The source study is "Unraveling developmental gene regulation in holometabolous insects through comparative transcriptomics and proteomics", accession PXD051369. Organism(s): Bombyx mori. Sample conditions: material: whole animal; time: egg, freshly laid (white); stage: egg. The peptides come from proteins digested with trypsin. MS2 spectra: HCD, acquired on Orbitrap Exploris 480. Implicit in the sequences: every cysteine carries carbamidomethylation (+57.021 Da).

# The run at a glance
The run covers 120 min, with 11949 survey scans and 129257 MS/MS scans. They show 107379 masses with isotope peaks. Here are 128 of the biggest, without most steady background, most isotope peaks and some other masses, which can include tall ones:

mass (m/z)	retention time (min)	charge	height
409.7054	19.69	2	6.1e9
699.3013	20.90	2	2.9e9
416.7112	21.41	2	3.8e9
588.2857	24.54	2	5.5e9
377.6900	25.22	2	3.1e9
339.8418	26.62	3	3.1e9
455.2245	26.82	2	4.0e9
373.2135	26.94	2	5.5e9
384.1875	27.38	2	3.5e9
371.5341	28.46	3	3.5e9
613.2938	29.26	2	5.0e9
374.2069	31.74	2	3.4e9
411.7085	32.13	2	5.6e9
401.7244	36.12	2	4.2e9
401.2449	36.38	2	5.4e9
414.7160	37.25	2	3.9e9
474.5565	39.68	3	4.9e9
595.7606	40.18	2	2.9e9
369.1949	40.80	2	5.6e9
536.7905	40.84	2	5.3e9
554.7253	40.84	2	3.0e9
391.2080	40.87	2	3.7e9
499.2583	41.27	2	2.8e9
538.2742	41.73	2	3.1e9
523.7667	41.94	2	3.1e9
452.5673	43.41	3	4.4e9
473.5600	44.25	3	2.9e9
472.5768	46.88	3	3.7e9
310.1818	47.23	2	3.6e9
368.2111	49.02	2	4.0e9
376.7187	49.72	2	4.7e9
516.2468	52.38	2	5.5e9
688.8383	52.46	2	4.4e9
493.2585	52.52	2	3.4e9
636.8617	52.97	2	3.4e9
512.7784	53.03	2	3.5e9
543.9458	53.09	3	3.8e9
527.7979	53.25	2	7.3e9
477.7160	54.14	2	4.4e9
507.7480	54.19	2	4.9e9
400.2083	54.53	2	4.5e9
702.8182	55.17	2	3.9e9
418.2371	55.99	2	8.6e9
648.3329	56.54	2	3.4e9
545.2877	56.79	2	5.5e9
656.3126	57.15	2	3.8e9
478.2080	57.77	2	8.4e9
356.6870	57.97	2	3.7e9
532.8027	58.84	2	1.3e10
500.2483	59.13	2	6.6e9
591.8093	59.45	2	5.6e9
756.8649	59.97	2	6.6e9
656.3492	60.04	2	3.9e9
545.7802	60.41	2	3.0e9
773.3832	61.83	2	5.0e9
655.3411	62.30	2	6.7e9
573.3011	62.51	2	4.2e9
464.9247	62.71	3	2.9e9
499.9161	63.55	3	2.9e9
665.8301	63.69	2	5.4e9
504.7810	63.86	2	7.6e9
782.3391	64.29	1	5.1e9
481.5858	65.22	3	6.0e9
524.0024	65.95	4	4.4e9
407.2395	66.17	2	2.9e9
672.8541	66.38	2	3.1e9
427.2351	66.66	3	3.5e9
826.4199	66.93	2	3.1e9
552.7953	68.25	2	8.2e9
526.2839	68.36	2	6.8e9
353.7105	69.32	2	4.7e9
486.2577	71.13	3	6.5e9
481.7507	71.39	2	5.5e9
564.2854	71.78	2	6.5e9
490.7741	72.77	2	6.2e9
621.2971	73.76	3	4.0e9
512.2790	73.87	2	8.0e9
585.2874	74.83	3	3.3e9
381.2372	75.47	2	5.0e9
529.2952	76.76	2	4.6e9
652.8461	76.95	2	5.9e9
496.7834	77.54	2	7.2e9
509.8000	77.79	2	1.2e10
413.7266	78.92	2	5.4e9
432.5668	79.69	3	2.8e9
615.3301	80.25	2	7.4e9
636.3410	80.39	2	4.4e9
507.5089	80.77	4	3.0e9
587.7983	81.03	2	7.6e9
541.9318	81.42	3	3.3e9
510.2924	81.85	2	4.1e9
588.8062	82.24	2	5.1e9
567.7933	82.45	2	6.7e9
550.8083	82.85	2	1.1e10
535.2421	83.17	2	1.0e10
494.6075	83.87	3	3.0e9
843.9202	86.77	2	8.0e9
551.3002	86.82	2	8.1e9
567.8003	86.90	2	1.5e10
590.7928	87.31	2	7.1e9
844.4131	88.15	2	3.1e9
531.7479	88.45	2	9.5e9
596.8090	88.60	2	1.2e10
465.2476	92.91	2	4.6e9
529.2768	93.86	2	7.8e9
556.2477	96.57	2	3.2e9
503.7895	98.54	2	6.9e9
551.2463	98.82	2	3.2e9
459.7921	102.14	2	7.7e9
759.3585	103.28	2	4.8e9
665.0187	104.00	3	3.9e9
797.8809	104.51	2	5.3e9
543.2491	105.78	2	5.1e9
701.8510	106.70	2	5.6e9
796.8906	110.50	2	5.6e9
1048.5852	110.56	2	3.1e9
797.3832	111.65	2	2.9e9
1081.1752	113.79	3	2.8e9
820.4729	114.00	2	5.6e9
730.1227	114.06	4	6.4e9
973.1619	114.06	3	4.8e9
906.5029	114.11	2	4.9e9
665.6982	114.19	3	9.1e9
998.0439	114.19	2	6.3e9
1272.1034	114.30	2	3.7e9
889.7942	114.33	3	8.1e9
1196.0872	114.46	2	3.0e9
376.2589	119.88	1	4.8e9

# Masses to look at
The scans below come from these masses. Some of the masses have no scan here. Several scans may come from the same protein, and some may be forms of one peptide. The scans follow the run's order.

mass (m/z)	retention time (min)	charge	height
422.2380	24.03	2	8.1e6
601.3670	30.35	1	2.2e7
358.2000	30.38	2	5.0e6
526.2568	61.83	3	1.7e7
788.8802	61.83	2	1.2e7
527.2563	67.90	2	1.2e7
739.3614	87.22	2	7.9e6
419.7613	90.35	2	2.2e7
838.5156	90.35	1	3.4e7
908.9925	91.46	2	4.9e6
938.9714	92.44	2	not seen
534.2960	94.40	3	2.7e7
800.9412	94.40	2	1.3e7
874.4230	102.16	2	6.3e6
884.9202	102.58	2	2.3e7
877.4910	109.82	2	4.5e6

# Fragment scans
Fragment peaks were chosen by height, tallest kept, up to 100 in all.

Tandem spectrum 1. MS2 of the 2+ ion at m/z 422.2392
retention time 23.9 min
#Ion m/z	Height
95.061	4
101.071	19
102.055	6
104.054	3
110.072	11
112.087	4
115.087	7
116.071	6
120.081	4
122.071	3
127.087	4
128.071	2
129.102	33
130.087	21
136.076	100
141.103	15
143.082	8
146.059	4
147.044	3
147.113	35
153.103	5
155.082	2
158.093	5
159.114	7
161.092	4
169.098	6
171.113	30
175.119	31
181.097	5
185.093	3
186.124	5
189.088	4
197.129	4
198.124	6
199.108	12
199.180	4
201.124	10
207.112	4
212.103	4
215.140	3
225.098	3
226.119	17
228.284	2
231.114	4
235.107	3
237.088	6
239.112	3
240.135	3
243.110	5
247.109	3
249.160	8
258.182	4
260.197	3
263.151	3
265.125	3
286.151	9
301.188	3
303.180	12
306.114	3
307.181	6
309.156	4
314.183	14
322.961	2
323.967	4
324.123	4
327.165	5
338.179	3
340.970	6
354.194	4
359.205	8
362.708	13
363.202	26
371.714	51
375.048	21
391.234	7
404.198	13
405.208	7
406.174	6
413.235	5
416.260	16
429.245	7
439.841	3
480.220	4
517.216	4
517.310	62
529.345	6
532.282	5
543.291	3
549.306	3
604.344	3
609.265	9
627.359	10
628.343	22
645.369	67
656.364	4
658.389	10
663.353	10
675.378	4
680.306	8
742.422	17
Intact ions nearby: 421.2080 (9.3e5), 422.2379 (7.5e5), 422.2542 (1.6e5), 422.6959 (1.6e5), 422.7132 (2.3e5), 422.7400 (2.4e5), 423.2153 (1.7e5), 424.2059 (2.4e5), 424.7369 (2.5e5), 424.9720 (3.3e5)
Matched peaks: y1 = 175.119 | y2 = 303.180 | y3 = 416.260 | y4 = 517.310 | y5 = 645.369 | y6 = 742.422 | y6(2+) = 371.714 | b2 = 199.108 | b3 = 327.165 | y1-NH3 = 158.093 | y2-NH3 = 286.151 | y5-H2O = 627.359 | y5-NH3 = 628.343 | y5-H2O(2+) = 314.183 | y6-H2O(2+) = 362.708 | y6-NH3(2+) = 363.202 | b2-H2O = 181.097 | b3-H2O = 309.156 | a2 = 171.113 | precursor-H2O(2+) = 413.235 | internal-TI-H2O = 197.129 | internal-PQ-CO = 198.124 | internal-TI = 215.140 | internal-PQ = 226.119 | imm(Q) = 101.071 | imm(R-NH3) = 112.087
Top candidate: TPQTIQR
Confidence: confident, 98%
Runners-up: n/a
From: Clathrin heavy chain (100233163, A0A8R2GAS2)

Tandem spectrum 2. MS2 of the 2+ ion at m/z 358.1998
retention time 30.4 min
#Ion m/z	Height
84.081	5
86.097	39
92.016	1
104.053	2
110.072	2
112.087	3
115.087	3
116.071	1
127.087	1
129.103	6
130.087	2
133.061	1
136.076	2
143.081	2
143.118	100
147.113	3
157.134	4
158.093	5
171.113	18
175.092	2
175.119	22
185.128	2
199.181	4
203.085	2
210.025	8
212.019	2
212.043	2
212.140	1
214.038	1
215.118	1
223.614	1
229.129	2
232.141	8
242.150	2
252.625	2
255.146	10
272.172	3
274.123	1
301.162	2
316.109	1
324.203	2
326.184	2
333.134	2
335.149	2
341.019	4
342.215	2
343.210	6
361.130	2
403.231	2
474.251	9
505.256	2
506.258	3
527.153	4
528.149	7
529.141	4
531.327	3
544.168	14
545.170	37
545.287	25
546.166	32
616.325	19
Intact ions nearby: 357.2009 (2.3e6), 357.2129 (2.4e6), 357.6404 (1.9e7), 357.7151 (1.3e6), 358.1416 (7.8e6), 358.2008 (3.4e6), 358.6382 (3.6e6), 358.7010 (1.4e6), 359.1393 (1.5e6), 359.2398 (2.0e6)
Matched peaks: y1 = 175.119 | y2 = 272.172 | y3 = 343.210 | y4 = 474.251 | y5 = 545.287 | y6 = 616.325 | b2 = 171.113 | b3 = 242.150 | y1-NH3 = 158.093 | y2-NH3 = 255.146 | y3-NH3 = 326.184 | a2 = 143.118 | internal-AA-CO = 115.087 | internal-AA = 143.081 | internal-AM-CO = 175.092 | internal-AM = 203.085 | internal-AAM = 274.123 | imm(M) = 104.053 | imm(R-NH3) = 112.087
Top candidate: VAAMAPR
Confidence: confident, 99%
Runners-up: n/a
From: Clathrin heavy chain (100233163, A0A8R2GAS2)

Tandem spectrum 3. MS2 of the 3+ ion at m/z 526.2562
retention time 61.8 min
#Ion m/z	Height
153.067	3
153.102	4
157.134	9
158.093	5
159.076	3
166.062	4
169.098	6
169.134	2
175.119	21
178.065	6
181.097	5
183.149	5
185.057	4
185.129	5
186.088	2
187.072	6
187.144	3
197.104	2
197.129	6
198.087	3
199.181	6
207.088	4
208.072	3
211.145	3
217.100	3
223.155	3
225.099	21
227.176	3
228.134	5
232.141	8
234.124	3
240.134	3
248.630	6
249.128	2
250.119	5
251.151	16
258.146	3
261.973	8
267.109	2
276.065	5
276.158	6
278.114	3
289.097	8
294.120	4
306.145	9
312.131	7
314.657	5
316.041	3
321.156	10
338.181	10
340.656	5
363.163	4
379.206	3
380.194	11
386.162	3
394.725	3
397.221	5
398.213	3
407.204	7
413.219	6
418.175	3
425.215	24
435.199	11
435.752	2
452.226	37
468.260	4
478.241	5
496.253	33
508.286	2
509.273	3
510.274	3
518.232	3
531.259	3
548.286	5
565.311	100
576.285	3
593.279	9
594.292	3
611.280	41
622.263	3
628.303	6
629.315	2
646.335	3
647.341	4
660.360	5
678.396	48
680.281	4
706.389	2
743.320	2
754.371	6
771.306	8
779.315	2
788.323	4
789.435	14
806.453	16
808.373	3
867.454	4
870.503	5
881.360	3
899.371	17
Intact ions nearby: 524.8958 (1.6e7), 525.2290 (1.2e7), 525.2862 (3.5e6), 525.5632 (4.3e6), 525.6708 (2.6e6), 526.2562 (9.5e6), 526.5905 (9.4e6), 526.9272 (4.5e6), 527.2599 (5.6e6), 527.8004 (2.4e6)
Matched peaks: y1 = 175.119 | y2 = 338.181 | y3 = 452.226 | y4 = 565.311 | y5 = 678.396 | y6 = 806.453 | b2 = 225.099 | b3 = 312.131 | b4 = 425.215 | b5 = 496.253 | b5(2+) = 248.630 | b6 = 611.280 | b6(2+) = 306.145 | b7 = 771.306 | b7(2+) = 386.162 | b8 = 899.371 | y1-NH3 = 158.093 | y2-NH3 = 321.156 | y3-NH3 = 435.199 | y4-NH3 = 548.286 | b2-H2O = 207.088 | b3-H2O = 294.120 | b4-H2O = 407.204 | b5-H2O = 478.241 | b8-H2O = 881.360 | a2 = 197.104 | a4 = 397.221 | a5 = 468.260 | a7 = 743.320 | internal-LA-CO = 157.134 | internal-AD-CO = 159.076 | internal-LA = 185.129 | internal-AD = 187.072 | internal-II-CO = 199.181 | internal-II = 227.176 | internal-IN = 228.134 | internal-NY-CO = 250.119 | internal-DC = 276.065 | internal-NY = 278.114 | internal-CQ = 289.097
Top candidate: HSSLADCQIINYR
Confidence: confident, 99%
Runners-up: n/a
From: Clathrin heavy chain (100233163, A0A8R2GAS2)

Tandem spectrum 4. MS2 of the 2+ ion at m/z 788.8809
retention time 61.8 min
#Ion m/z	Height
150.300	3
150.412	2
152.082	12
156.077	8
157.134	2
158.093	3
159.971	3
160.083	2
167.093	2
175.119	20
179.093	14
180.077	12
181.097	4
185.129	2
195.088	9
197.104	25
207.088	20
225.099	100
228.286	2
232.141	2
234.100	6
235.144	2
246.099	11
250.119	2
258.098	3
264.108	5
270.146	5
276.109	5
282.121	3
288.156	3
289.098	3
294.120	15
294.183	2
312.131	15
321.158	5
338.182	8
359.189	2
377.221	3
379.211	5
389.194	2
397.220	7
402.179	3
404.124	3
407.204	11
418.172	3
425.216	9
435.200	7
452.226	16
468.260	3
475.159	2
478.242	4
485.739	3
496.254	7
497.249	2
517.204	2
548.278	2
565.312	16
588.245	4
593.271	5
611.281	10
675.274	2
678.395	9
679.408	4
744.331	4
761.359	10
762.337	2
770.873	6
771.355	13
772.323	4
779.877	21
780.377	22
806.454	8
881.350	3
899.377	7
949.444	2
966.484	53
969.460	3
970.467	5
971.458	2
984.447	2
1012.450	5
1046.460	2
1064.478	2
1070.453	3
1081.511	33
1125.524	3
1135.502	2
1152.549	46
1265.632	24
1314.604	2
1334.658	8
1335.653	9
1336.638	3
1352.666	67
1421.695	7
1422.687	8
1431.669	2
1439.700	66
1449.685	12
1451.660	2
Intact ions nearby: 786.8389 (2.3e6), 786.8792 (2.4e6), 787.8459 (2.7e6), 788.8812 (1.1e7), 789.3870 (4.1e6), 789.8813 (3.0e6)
The same neutral mass as scan 3, in a different charge state and at about the same time. The peaks in common include scan 3's b6, b8, y1, y2, y3, y4, y5 and y6.
Matched peaks: y1 = 175.119 | y2 = 338.182 | y3 = 452.226 | y4 = 565.312 | y5 = 678.395 | y6 = 806.454 | y7 = 966.484 | y8 = 1081.511 | y9 = 1152.549 | y10 = 1265.632 | y11 = 1352.666 | y12 = 1439.700 | b2 = 225.099 | b3 = 312.131 | b4 = 425.216 | b5 = 496.254 | b6 = 611.281 | b8 = 899.377 | b9 = 1012.450 | y1-NH3 = 158.093 | y2-NH3 = 321.158 | y3-NH3 = 435.200 | y8-NH3 = 1064.478 | y11-H2O = 1334.658 | y12-H2O = 1421.695 | b2-H2O = 207.088 | b3-H2O = 294.120 | b4-H2O = 407.204 | b5-H2O = 478.242 | b6-H2O = 593.271 | a2 = 197.104 | a4 = 397.220 | a5 = 468.260 | precursor-H2O(2+) = 779.877 | precursor-NH3(2+) = 780.377 | internal-LA-CO = 157.134 | internal-LA = 185.129 | internal-SSL-H2O = 270.146 | internal-SSL = 288.156 | internal-CQ = 289.098 | internal-CQI = 402.179 | internal-DCQ = 404.124 | internal-ADCQ = 475.159 | y11-H2O M+1 = 1335.653 | y12-H2O M+1 = 1422.687
Top candidate: HSSLADCQIINYR
Confidence: confident, 99%
Runners-up: n/a
From: Clathrin heavy chain (100233163, A0A8R2GAS2)

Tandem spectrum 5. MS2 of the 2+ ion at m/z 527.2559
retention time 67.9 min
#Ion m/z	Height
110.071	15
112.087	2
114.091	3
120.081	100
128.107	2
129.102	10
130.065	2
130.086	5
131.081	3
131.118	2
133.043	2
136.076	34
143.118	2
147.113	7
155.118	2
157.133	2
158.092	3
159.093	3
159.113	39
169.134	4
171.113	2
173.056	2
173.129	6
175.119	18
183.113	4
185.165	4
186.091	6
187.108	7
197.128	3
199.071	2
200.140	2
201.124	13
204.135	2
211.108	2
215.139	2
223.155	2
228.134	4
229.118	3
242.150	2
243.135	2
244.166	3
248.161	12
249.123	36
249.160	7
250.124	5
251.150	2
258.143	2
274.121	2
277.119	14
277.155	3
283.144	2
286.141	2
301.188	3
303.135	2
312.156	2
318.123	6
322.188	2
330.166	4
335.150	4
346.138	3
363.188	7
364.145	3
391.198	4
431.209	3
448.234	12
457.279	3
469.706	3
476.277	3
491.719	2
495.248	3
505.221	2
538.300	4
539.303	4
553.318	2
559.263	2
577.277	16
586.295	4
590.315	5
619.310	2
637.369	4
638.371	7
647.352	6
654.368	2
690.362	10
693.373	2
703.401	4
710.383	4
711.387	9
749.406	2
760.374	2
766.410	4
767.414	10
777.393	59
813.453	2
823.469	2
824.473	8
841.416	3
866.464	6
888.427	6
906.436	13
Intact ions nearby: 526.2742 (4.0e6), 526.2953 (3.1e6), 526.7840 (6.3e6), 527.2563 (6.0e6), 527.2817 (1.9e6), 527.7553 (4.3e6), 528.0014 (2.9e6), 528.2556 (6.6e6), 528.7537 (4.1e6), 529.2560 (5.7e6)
Matched peaks: y1 = 175.119 | y2 = 335.150 | y3 = 448.234 | y4 = 577.277 | y5 = 690.362 | y6 = 777.393 | y7 = 906.436 | b2 = 277.119 | y1-NH3 = 158.092 | y2-NH3 = 318.123 | y3-NH3 = 431.209 | y4-H2O = 559.263 | y6-NH3 = 760.374 | y7-H2O = 888.427 | b3-H2O = 346.138 | a2 = 249.123 | internal-SL-CO = 173.129 | internal-SL-H2O = 183.113 | internal-SL = 201.124 | internal-LE-CO = 215.139 | internal-LE = 243.135 | internal-LC = 274.121 | internal-ESL-H2O = 312.156 | internal-ESL = 330.166 | imm(R-NH3) = 112.087 | imm(F) = 120.081 | imm(C(cam)) = 133.043
Top candidate: FESLELCR
Confidence: confident, 99%
Runners-up: n/a
From: Clathrin heavy chain (100233163, A0A8R2GAS2)

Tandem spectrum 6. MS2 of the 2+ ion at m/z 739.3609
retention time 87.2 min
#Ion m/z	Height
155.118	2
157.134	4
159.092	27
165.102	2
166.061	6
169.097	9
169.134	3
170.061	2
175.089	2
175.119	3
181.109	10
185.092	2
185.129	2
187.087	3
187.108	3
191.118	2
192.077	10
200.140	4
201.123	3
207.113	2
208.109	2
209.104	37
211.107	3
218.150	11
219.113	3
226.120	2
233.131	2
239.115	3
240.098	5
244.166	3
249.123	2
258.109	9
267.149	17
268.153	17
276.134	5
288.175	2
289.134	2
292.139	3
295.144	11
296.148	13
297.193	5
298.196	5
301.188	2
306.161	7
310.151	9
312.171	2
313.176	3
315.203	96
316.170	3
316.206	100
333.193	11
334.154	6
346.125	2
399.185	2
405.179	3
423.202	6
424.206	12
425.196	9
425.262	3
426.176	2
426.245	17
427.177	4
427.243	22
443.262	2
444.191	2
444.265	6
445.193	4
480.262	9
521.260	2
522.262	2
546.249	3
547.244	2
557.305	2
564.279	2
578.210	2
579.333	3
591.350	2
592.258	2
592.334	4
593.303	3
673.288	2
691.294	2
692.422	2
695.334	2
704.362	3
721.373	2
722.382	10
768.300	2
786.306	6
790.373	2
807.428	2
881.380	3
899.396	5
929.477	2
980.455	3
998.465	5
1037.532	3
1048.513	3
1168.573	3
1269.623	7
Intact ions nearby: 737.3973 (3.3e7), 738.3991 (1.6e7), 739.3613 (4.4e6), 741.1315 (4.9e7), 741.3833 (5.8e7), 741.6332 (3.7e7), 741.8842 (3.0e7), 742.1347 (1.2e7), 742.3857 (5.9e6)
Matched peaks: y2 = 333.193 | y3 = 480.262 | y4 = 579.333 | y8 = 1037.532 | y9 = 1168.573 | y10 = 1269.623 | b2 = 209.104 | b3 = 310.151 | b7 = 786.306 | b8 = 899.396 | b9 = 998.465 | y2-NH3 = 316.170 | y11-NH3(2+) = 695.334 | b3-H2O = 292.139 | b7-H2O = 768.300 | b8-H2O = 881.380 | b9-H2O = 980.455 | a2 = 181.109 | internal-TED = 346.125 | imm(W) = 159.092
Top candidate: AHTMTEDIVFWK
Confidence: confident, 99%
Runners-up: n/a
From: Clathrin heavy chain (100233163, A0A8R2GAS2)

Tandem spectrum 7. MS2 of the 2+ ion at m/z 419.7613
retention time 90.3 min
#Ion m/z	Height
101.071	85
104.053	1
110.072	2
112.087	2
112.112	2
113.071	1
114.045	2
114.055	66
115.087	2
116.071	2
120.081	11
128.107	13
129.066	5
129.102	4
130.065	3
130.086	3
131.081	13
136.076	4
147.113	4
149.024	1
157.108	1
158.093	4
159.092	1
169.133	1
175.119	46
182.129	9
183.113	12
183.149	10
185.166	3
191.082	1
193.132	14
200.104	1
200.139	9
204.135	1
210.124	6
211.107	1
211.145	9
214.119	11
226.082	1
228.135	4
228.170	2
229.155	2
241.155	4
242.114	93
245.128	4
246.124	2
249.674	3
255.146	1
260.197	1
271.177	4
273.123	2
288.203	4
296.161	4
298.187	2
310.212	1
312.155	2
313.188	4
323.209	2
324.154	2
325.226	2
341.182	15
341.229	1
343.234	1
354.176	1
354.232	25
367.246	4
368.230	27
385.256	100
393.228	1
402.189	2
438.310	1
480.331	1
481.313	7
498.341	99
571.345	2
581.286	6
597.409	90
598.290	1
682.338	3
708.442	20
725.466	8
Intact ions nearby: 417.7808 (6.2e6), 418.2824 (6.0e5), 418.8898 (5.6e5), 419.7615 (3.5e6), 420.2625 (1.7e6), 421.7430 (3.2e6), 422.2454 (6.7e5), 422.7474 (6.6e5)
Matched peaks: y1 = 175.119 | y2 = 288.203 | y3 = 385.256 | y4 = 498.341 | y4(2+) = 249.674 | y5 = 597.409 | y6 = 725.466 | b1 = 114.055 | b2 = 242.114 | b3 = 341.182 | y1-H2O = 157.108 | y1-NH3 = 158.093 | y2-NH3 = 271.177 | y3-H2O = 367.246 | y3-NH3 = 368.230 | y4-H2O = 480.331 | y4-NH3 = 481.313 | y6-NH3 = 708.442 | b3-NH3 = 324.154 | a2 = 214.119 | a3 = 313.188 | internal-LP-CO = 183.149 | internal-QV-CO = 200.139 | internal-LP = 211.145 | internal-QV = 228.135 | internal-VLP = 310.212 | imm(Q) = 101.071 | imm(R-NH3) = 112.087
Top candidate: (ac)-AQVLPIR
Confidence: confident, 99%
Runners-up: n/a
From: Clathrin heavy chain (100233163, A0A8R2GAS2)

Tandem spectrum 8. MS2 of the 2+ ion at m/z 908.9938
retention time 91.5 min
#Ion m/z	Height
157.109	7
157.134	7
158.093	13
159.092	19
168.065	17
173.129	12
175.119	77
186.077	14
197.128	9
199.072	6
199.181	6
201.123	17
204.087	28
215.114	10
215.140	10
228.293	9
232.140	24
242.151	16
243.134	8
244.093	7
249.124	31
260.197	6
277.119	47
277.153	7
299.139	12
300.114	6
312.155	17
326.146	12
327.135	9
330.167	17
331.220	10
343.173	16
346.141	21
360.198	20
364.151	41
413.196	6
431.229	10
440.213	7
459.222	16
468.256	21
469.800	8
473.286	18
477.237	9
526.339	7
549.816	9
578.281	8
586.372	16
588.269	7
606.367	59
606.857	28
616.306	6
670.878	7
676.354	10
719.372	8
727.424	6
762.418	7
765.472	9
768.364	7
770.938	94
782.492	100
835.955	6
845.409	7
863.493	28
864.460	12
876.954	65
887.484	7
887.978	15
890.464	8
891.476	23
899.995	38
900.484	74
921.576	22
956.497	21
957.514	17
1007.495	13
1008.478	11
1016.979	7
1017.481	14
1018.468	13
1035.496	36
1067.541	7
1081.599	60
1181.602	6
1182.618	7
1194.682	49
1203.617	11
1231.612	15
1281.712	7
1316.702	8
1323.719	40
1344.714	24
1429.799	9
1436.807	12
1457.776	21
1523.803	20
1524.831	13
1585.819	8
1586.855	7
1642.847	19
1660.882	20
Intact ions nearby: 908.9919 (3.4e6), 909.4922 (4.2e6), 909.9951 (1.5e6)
Matched peaks: y1 = 175.119 | y2 = 232.140 | y3 = 360.198 | y4 = 473.286 | y5 = 586.372 | y7 = 782.492 | y8(2+) = 469.800 | y9(2+) = 549.816 | y10(2+) = 606.367 | y11(2+) = 670.878 | y12(2+) = 727.424 | y13(2+) = 770.938 | b2 = 277.119 | b3 = 364.151 | b4 = 477.237 | b6 = 719.372 | b8 = 1035.496 | b10 = 1231.612 | b10(2+) = 616.306 | b11 = 1344.714 | b12 = 1457.776 | b13 = 1585.819 | b14 = 1642.847 | y1-H2O = 157.109 | y1-NH3 = 158.093 | y2-NH3 = 215.114 | y3-NH3 = 343.173 | y7-NH3 = 765.472 | y8-NH3 = 921.576 | y9-NH3 = 1081.599 | y10-NH3 = 1194.682 | y11-NH3 = 1323.719 | y12-NH3 = 1436.807 | y13-NH3(2+) = 762.418 | b3-H2O = 346.141 | b4-H2O = 459.222 | b5-H2O = 588.269 | b8-H2O = 1017.481 | b8-NH3 = 1018.468 | a2 = 249.124 | a8 = 1007.495 | a10 = 1203.617 | a11 = 1316.702 | a12 = 1429.799 | precursor-H2O(2+) = 899.995 | precursor-NH3(2+) = 900.484 | internal-SL-CO = 173.129 | internal-PV = 197.128 | internal-SL = 201.123 | internal-LE-CO = 215.140 | internal-LQ = 242.151 | internal-LE = 243.134 | internal-ESL-H2O = 312.155 | internal-ESL = 330.167
Top candidate: FESLELCRPVLLQGR
Confidence: confident, 99%
Runners-up: n/a
From: Clathrin heavy chain (100233163, A0A8R2GAS2)

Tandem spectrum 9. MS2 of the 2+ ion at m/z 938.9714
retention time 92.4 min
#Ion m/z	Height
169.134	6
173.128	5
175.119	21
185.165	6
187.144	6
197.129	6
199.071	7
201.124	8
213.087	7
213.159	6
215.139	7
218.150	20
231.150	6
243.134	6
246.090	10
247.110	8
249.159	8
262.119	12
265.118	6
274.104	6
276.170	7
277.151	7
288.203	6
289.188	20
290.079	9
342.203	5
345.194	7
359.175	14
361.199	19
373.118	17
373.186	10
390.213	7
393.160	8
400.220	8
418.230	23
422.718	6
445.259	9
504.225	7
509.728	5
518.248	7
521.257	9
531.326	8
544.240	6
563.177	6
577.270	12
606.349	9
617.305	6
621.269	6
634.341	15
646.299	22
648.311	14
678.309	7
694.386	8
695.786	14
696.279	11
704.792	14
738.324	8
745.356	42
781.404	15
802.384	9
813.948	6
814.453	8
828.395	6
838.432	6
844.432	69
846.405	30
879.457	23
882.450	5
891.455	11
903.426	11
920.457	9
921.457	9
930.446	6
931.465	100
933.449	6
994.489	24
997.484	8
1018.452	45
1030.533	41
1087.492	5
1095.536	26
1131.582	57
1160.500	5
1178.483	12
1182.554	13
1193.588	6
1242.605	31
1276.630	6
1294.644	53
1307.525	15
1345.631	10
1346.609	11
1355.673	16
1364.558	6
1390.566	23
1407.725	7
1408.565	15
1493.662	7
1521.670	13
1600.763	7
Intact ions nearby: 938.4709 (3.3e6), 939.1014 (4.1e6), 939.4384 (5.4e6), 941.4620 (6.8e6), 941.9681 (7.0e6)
Matched peaks: y2 = 218.150 | y3 = 289.188 | y4 = 418.230 | y6 = 694.386 | y8 = 879.457 | y9 = 994.489 | y10 = 1095.536 | y11 = 1242.605 | y12 = 1355.673 | y14 = 1600.763 | b2 = 276.170 | b3 = 390.213 | b4 = 521.257 | b5 = 634.341 | b6 = 781.404 | b7 = 882.450 | b8 = 997.484 | b10 = 1182.554 | b11 = 1345.631 | y2-NH3 = 201.124 | y4-H2O = 400.220 | b3-NH3 = 373.186 | b4-NH3 = 504.225 | b5-NH3 = 617.305 | a5 = 606.349 | internal-TN(deam)G = 274.104 | internal-NML = 359.175 | internal-FNM = 393.160
Top candidate: KFNMLFTN(deam)GQYIEAAK selected as M+1
Confidence: probable, 90%
Runners-up: n/a
From: Clathrin heavy chain (100233163, A0A8R2GAS2)

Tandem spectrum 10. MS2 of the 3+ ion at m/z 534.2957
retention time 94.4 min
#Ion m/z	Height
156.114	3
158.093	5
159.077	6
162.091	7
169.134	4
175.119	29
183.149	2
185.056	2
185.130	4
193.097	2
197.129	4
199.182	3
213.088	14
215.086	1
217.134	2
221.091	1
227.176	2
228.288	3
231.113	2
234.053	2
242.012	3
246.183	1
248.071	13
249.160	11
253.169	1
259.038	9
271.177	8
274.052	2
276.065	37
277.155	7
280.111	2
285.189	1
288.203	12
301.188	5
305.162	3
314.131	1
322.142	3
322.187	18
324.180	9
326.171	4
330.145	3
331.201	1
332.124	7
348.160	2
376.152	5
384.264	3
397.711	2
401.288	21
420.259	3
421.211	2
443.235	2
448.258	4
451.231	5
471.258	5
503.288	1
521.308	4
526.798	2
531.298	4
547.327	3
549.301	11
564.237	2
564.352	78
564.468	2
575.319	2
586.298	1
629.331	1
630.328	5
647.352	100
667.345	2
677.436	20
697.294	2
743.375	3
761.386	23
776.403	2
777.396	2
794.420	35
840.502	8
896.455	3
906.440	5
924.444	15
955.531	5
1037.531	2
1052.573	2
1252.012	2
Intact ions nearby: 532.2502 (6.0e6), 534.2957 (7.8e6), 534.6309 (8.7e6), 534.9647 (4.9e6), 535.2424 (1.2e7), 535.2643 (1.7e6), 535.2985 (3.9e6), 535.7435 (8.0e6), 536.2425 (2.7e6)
Matched peaks: y1 = 175.119 | y2 = 288.203 | y3 = 401.288 | y4 = 564.352 | y5 = 677.436 | y6 = 840.502 | y7 = 955.531 | y8 = 1052.573 | y8(2+) = 526.798 | b3 = 285.189 | b4 = 448.258 | b5 = 549.301 | b7 = 761.386 | b8 = 924.444 | b9 = 1037.531 | y1-NH3 = 158.093 | y2-NH3 = 271.177 | y3-NH3 = 384.264 | y4-NH3 = 547.327 | b5-H2O = 531.298 | b6-NH3 = 629.331 | b7-H2O = 743.375 | b8-H2O = 906.440 | a4 = 420.259 | a5 = 521.308 | a8 = 896.455 | internal-GY-CO = 193.097 | internal-LL-CO = 199.182 | internal-PD = 213.088 | internal-GY = 221.091 | internal-LL = 227.176 | internal-YI-CO = 249.160 | internal-YI = 277.155 | internal-GYT = 322.142 | internal-PDY = 376.152 | internal-VGYT = 421.211
Top candidate: KVGYTPDYIYLLR
Confidence: confident, 99%
Runners-up: n/a
From: Clathrin heavy chain (100233163, A0A8R2GAS2)

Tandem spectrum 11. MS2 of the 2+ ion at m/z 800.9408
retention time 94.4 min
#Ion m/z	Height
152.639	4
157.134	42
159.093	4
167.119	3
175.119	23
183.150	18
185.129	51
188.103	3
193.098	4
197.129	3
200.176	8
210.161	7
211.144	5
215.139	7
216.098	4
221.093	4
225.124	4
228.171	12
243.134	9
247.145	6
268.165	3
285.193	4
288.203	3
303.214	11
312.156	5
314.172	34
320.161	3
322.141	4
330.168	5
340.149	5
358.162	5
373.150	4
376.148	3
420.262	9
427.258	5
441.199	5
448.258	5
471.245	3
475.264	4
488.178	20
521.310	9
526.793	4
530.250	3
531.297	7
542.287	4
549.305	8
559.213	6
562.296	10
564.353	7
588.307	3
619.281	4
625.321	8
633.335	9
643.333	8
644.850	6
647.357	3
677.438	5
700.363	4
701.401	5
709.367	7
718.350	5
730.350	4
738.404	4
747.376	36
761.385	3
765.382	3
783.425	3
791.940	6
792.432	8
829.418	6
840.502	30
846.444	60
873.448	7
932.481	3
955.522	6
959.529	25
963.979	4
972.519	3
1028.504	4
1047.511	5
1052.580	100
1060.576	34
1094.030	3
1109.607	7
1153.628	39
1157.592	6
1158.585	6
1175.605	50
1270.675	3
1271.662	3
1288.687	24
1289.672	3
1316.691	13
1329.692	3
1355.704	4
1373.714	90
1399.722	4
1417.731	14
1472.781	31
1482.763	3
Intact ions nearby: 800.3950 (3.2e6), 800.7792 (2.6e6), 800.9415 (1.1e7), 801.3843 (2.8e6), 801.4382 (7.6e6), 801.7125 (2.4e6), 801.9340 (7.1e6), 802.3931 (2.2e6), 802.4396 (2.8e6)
Same neutral mass as scan 10, at another charge and at about the same time. Shared peaks include scan 10's y1, y2, y4, y5, y6, y7, y8 and y8(2+).
Matched peaks: y1 = 175.119 | y2 = 288.203 | y4 = 564.353 | y5 = 677.438 | y6 = 840.502 | y7 = 955.522 | y8 = 1052.580 | y8(2+) = 526.793 | y9 = 1153.628 | y10 = 1316.691 | y11 = 1373.714 | y12 = 1472.781 | b2 = 228.171 | b3 = 285.193 | b4 = 448.258 | b5 = 549.305 | b7 = 761.385 | y11-H2O = 1355.704 | b2-H2O = 210.161 | b2-NH3 = 211.144 | b3-NH3 = 268.165 | b5-H2O = 531.297 | a2 = 200.176 | a4 = 420.262 | a5 = 521.310 | precursor-H2O(2+) = 791.940 | precursor-NH3(2+) = 792.432 | internal-VGY = 320.161 | internal-GYT = 322.141 | internal-PDY = 376.148 | internal-PDYIYL = 765.382
Top candidate: KVGYTPDYIYLLR
Confidence: confident, 99%
Runners-up: n/a
From: Clathrin heavy chain (100233163, A0A8R2GAS2)

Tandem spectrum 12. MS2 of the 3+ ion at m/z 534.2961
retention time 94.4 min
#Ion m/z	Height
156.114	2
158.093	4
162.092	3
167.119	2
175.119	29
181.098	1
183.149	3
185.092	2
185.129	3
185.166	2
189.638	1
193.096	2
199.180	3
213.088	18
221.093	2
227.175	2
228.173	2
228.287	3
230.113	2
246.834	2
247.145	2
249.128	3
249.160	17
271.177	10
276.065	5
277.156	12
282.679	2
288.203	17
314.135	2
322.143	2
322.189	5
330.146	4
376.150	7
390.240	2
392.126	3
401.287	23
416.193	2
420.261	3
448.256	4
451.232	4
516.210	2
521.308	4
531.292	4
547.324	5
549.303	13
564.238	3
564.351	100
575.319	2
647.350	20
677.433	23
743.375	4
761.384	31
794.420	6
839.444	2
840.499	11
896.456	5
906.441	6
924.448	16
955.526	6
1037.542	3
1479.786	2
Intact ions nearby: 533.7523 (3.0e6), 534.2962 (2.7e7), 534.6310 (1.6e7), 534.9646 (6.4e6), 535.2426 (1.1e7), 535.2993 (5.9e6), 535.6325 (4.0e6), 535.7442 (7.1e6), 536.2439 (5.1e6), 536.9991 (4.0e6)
The same neutral mass as scan 11, in a different charge state and at about the same time. Shared peaks include scan 11's b5, b7, y1, y2, y4, y5, y6 and y7.
Matched peaks: y1 = 175.119 | y2 = 288.203 | y3 = 401.287 | y4 = 564.351 | y4(2+) = 282.679 | y5 = 677.433 | y6 = 840.499 | y7 = 955.526 | b2 = 228.173 | b4 = 448.256 | b5 = 549.303 | b7 = 761.384 | b8 = 924.448 | y1-NH3 = 158.093 | y2-NH3 = 271.177 | y4-NH3 = 547.324 | b5-H2O = 531.292 | b7-H2O = 743.375 | b8-H2O = 906.441 | a4 = 420.261 | a5 = 521.308 | a8 = 896.456 | internal-PD-CO = 185.092 | internal-GY-CO = 193.096 | internal-LL-CO = 199.180 | internal-PD = 213.088 | internal-GY = 221.093 | internal-LL = 227.175 | internal-YI-CO = 249.160 | internal-YI = 277.156 | internal-TPD = 314.135 | internal-PDY = 376.150 | internal-IYL = 390.240
Top candidate: KVGYTPDYIYLLR
Confidence: confident, 99%
Runners-up: n/a
From: Clathrin heavy chain (100233163, A0A8R2GAS2)

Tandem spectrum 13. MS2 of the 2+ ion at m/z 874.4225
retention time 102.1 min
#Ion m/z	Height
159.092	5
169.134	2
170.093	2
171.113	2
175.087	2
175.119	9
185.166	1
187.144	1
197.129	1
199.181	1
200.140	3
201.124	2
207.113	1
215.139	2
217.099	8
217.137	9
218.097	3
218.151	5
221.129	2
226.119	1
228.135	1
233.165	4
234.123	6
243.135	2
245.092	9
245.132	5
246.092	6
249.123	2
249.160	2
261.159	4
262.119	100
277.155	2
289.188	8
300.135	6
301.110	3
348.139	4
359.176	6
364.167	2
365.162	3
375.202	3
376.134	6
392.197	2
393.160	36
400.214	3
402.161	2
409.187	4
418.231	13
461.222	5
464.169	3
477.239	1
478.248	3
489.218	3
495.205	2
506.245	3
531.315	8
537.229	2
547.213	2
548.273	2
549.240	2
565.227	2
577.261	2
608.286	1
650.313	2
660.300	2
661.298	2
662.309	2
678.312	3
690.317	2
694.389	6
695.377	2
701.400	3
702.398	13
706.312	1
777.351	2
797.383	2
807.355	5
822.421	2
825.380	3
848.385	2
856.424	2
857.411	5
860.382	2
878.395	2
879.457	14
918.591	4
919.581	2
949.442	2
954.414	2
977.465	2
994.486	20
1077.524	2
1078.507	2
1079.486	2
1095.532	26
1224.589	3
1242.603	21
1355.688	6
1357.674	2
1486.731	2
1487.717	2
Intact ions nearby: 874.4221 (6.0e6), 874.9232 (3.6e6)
Matched peaks: y2 = 218.151 | y3 = 289.188 | y4 = 418.231 | y5 = 531.315 | y8 = 879.457 | y9 = 994.486 | y10 = 1095.532 | y10(2+) = 548.273 | y11 = 1242.603 | y12 = 1355.688 | y13 = 1486.731 | b2 = 262.119 | b3 = 393.160 | b4 = 506.245 | y2-H2O = 200.140 | y2-NH3 = 201.124 | y9-NH3 = 977.465 | y10-H2O = 1077.524 | y10-NH3 = 1078.507 | y11-H2O = 1224.589 | b2-NH3 = 245.092 | b3-NH3 = 376.134 | b4-NH3 = 489.218 | a2 = 234.123 | a3 = 365.162 | a4 = 478.248 | internal-IE-CO = 215.139 | internal-ML-CO = 217.137 | internal-NM-CO = 218.097 | internal-FT-CO = 221.129 | internal-LF-CO = 233.165 | internal-IE = 243.135 | internal-ML = 245.132 | internal-NM = 246.092 | internal-FT = 249.123 | internal-YI-CO = 249.160 | internal-LF = 261.159 | internal-YI = 277.155 | internal-NML = 359.176 | internal-TN(deam)GQ = 402.161 | internal-LFTN(deam) = 477.239
Top candidate: FNMLFTN(deam)GQYIEAAK
Confidence: confident, 99%
Runners-up: n/a
From: Clathrin heavy chain (100233163, A0A8R2GAS2)

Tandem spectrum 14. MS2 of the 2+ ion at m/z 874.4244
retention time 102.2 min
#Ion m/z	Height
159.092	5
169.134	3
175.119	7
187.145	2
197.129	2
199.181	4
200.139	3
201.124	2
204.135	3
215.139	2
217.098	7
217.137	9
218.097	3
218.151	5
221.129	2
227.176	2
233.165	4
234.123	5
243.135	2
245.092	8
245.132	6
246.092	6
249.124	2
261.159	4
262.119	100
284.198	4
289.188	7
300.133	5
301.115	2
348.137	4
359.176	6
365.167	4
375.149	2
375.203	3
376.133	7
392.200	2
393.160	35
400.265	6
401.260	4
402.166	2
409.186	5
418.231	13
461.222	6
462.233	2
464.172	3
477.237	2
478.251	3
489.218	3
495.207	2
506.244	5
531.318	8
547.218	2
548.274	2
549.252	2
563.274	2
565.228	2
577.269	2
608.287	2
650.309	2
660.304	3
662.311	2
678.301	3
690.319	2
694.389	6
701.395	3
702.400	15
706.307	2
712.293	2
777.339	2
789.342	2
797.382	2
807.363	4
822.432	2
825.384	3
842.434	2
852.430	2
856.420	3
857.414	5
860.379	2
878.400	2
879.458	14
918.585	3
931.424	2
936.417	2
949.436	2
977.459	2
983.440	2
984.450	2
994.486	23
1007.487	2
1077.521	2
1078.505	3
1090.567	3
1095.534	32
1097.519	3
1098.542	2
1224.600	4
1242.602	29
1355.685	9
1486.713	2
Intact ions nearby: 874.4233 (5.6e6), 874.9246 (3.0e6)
Same precursor as scan 13 and at about the same time. The peaks in common include scan 13's y4, y5, y8, y9, y10, y10(2+), y11 and y12.
Matched peaks: y2 = 218.151 | y3 = 289.188 | y4 = 418.231 | y5 = 531.318 | y7 = 822.432 | y8 = 879.458 | y9 = 994.486 | y10 = 1095.534 | y10(2+) = 548.274 | y11 = 1242.602 | y12 = 1355.685 | b2 = 262.119 | b3 = 393.160 | b4 = 506.244 | y2-H2O = 200.139 | y2-NH3 = 201.124 | y9-NH3 = 977.459 | y10-H2O = 1077.521 | y10-NH3 = 1078.505 | y11-H2O = 1224.600 | b2-NH3 = 245.092 | b3-H2O = 375.149 | b3-NH3 = 376.133 | b4-NH3 = 489.218 | a2 = 234.123 | a3 = 365.167 | a4 = 478.251 | internal-IE-CO = 215.139 | internal-ML-CO = 217.137 | internal-NM-CO = 218.097 | internal-FT-CO = 221.129 | internal-LF-CO = 233.165 | internal-IE = 243.135 | internal-ML = 245.132 | internal-NM = 246.092 | internal-FT = 249.124 | internal-LF = 261.159 | internal-N(deam)GQ = 301.115 | internal-NML = 359.176 | internal-MLF = 392.200 | internal-GQYI = 462.233 | internal-LFTN(deam) = 477.237
Top candidate: FNMLFTN(deam)GQYIEAAK
Confidence: confident, 99%
Runners-up: n/a
From: Clathrin heavy chain (100233163, A0A8R2GAS2)

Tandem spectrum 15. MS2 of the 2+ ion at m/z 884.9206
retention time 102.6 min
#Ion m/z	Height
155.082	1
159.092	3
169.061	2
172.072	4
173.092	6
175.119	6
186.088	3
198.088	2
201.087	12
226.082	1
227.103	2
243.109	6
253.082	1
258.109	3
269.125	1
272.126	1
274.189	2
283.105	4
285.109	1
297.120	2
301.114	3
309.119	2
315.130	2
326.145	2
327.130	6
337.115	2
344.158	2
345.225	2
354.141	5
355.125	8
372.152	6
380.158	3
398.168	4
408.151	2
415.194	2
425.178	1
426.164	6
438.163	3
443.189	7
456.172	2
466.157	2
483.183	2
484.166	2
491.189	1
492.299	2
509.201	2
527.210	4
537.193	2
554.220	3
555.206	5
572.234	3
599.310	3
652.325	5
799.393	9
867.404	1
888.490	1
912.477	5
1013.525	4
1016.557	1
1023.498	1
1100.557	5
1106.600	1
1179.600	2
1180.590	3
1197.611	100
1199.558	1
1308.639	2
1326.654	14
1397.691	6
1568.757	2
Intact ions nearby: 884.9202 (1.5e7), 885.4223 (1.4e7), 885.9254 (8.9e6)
Matched peaks: y1 = 175.119 | y2 = 274.189 | y3 = 345.225 | y4 = 492.299 | y5 = 652.325 | y6 = 799.393 | y7 = 912.477 | y8 = 1013.525 | y9 = 1100.557 | y10 = 1197.611 | y10(2+) = 599.310 | y11 = 1326.654 | y12 = 1397.691 | y14 = 1568.757 | b2 = 201.087 | b3 = 258.109 | b4 = 372.152 | b5 = 443.189 | b6 = 572.234 | y10-H2O = 1179.600 | y10-NH3 = 1180.590 | y11-H2O = 1308.639 | b4-H2O = 354.141 | b4-NH3 = 355.125 | b5-H2O = 425.178 | b5-NH3 = 426.164 | b6-H2O = 554.220 | b6-NH3 = 555.206 | a2 = 173.092 | a4 = 344.158 | a5 = 415.194 | internal-GN = 172.072 | internal-NA = 186.088 | internal-EP = 227.103 | internal-GNA = 243.109 | internal-EGN-H2O = 283.105 | internal-NAE-H2O = 297.120 | internal-EGN = 301.114 | internal-NAE = 315.130
Top candidate: AEGNAEPSTLFCFAVR
Confidence: confident, 99%
Runners-up: n/a
From: Clathrin heavy chain (100233163, A0A8R2GAS2)

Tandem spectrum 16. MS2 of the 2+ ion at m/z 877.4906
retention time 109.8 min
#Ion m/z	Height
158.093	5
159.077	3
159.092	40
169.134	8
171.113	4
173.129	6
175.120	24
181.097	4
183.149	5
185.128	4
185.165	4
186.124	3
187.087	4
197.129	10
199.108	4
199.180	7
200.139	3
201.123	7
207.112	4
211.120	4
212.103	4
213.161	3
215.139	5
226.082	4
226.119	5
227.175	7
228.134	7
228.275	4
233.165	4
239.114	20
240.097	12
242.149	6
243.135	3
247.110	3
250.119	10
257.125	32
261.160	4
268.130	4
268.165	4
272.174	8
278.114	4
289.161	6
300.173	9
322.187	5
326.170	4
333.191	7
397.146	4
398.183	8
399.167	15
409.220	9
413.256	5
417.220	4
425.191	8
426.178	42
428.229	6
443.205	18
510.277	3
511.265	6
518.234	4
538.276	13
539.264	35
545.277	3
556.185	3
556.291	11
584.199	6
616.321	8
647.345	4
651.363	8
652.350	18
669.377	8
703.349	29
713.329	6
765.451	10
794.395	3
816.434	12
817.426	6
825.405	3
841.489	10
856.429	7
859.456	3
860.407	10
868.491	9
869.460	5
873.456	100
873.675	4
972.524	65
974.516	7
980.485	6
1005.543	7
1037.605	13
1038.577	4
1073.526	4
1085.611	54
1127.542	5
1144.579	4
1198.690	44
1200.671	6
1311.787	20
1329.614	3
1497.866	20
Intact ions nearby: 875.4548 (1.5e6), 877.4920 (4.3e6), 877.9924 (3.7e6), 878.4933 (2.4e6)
Matched peaks: y1 = 175.120 | y2 = 289.161 | y3 = 417.220 | y4 = 545.277 | y5 = 616.321 | y6 = 703.349 | y7 = 816.434 | y8 = 873.456 | y9 = 972.524 | y10 = 1085.611 | y11 = 1198.690 | y12 = 1311.787 | y13 = 1497.866 | b2 = 257.125 | b3 = 443.205 | b4 = 556.291 | b5 = 669.377 | y1-NH3 = 158.093 | y8-NH3 = 856.429 | y8-H2O(2+) = 428.229 | b2-H2O = 239.114 | b2-NH3 = 240.097 | b3-H2O = 425.191 | b3-NH3 = 426.178 | b4-H2O = 538.276 | b4-NH3 = 539.264 | b5-H2O = 651.363 | b5-NH3 = 652.350 | precursor-H2O(2+) = 868.491 | internal-SA = 159.077 | internal-GI = 171.113 | internal-IS-CO = 173.129 | internal-LV-CO = 185.165 | internal-LL-CO = 199.180 | internal-IS = 201.123 | internal-LV = 213.161 | internal-LL = 227.175 | internal-WL = 300.173 | internal-WLL = 413.256 | imm(W) = 159.092
Top candidate: QQWLLLVGISAQQNR
Confidence: confident, 99%
Runners-up: n/a
From: Clathrin heavy chain (100233163, A0A8R2GAS2)

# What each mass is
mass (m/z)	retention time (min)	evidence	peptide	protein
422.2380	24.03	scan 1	TPQTIQR	Clathrin heavy chain (A0A8R2GAS2)
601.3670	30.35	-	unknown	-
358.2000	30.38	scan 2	VAAMAPR	Clathrin heavy chain (A0A8R2GAS2)
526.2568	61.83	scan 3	HSSLADCQIINYR	Clathrin heavy chain (A0A8R2GAS2)
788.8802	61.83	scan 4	HSSLADCQIINYR	Clathrin heavy chain (A0A8R2GAS2)
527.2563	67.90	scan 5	FESLELCR	Clathrin heavy chain (A0A8R2GAS2)
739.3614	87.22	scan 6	AHTMTEDIVFWK	Clathrin heavy chain (A0A8R2GAS2)
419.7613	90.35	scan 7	(ac)-AQVLPIR	Clathrin heavy chain (A0A8R2GAS2)
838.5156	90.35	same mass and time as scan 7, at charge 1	(ac)-AQVLPIR	Clathrin heavy chain (A0A8R2GAS2)
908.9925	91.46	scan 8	FESLELCRPVLLQGR	Clathrin heavy chain (A0A8R2GAS2)
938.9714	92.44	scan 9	KFNMLFTN(deam)GQYIEAAK selected as M+1	Clathrin heavy chain (A0A8R2GAS2)
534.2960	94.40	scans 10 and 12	KVGYTPDYIYLLR	Clathrin heavy chain (A0A8R2GAS2)
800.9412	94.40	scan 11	KVGYTPDYIYLLR	Clathrin heavy chain (A0A8R2GAS2)
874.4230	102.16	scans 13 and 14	FNMLFTN(deam)GQYIEAAK	Clathrin heavy chain (A0A8R2GAS2)
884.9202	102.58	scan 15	AEGNAEPSTLFCFAVR	Clathrin heavy chain (A0A8R2GAS2)
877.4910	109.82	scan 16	QQWLLLVGISAQQNR	Clathrin heavy chain (A0A8R2GAS2)

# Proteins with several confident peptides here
- Scans 1, 2, 3, 4, 5, 6, 7, 8, 9, 10, 11, 12, 13, 14, 15 and 16: 12 peptides of Clathrin heavy chain (100233163, A0A8R2GAS2). These scans cover residues 2-8, 107-118, 151-163, 168-182, 212-227, 373-395, 400-406, 436-450 and 513-525 of its 1681 residues.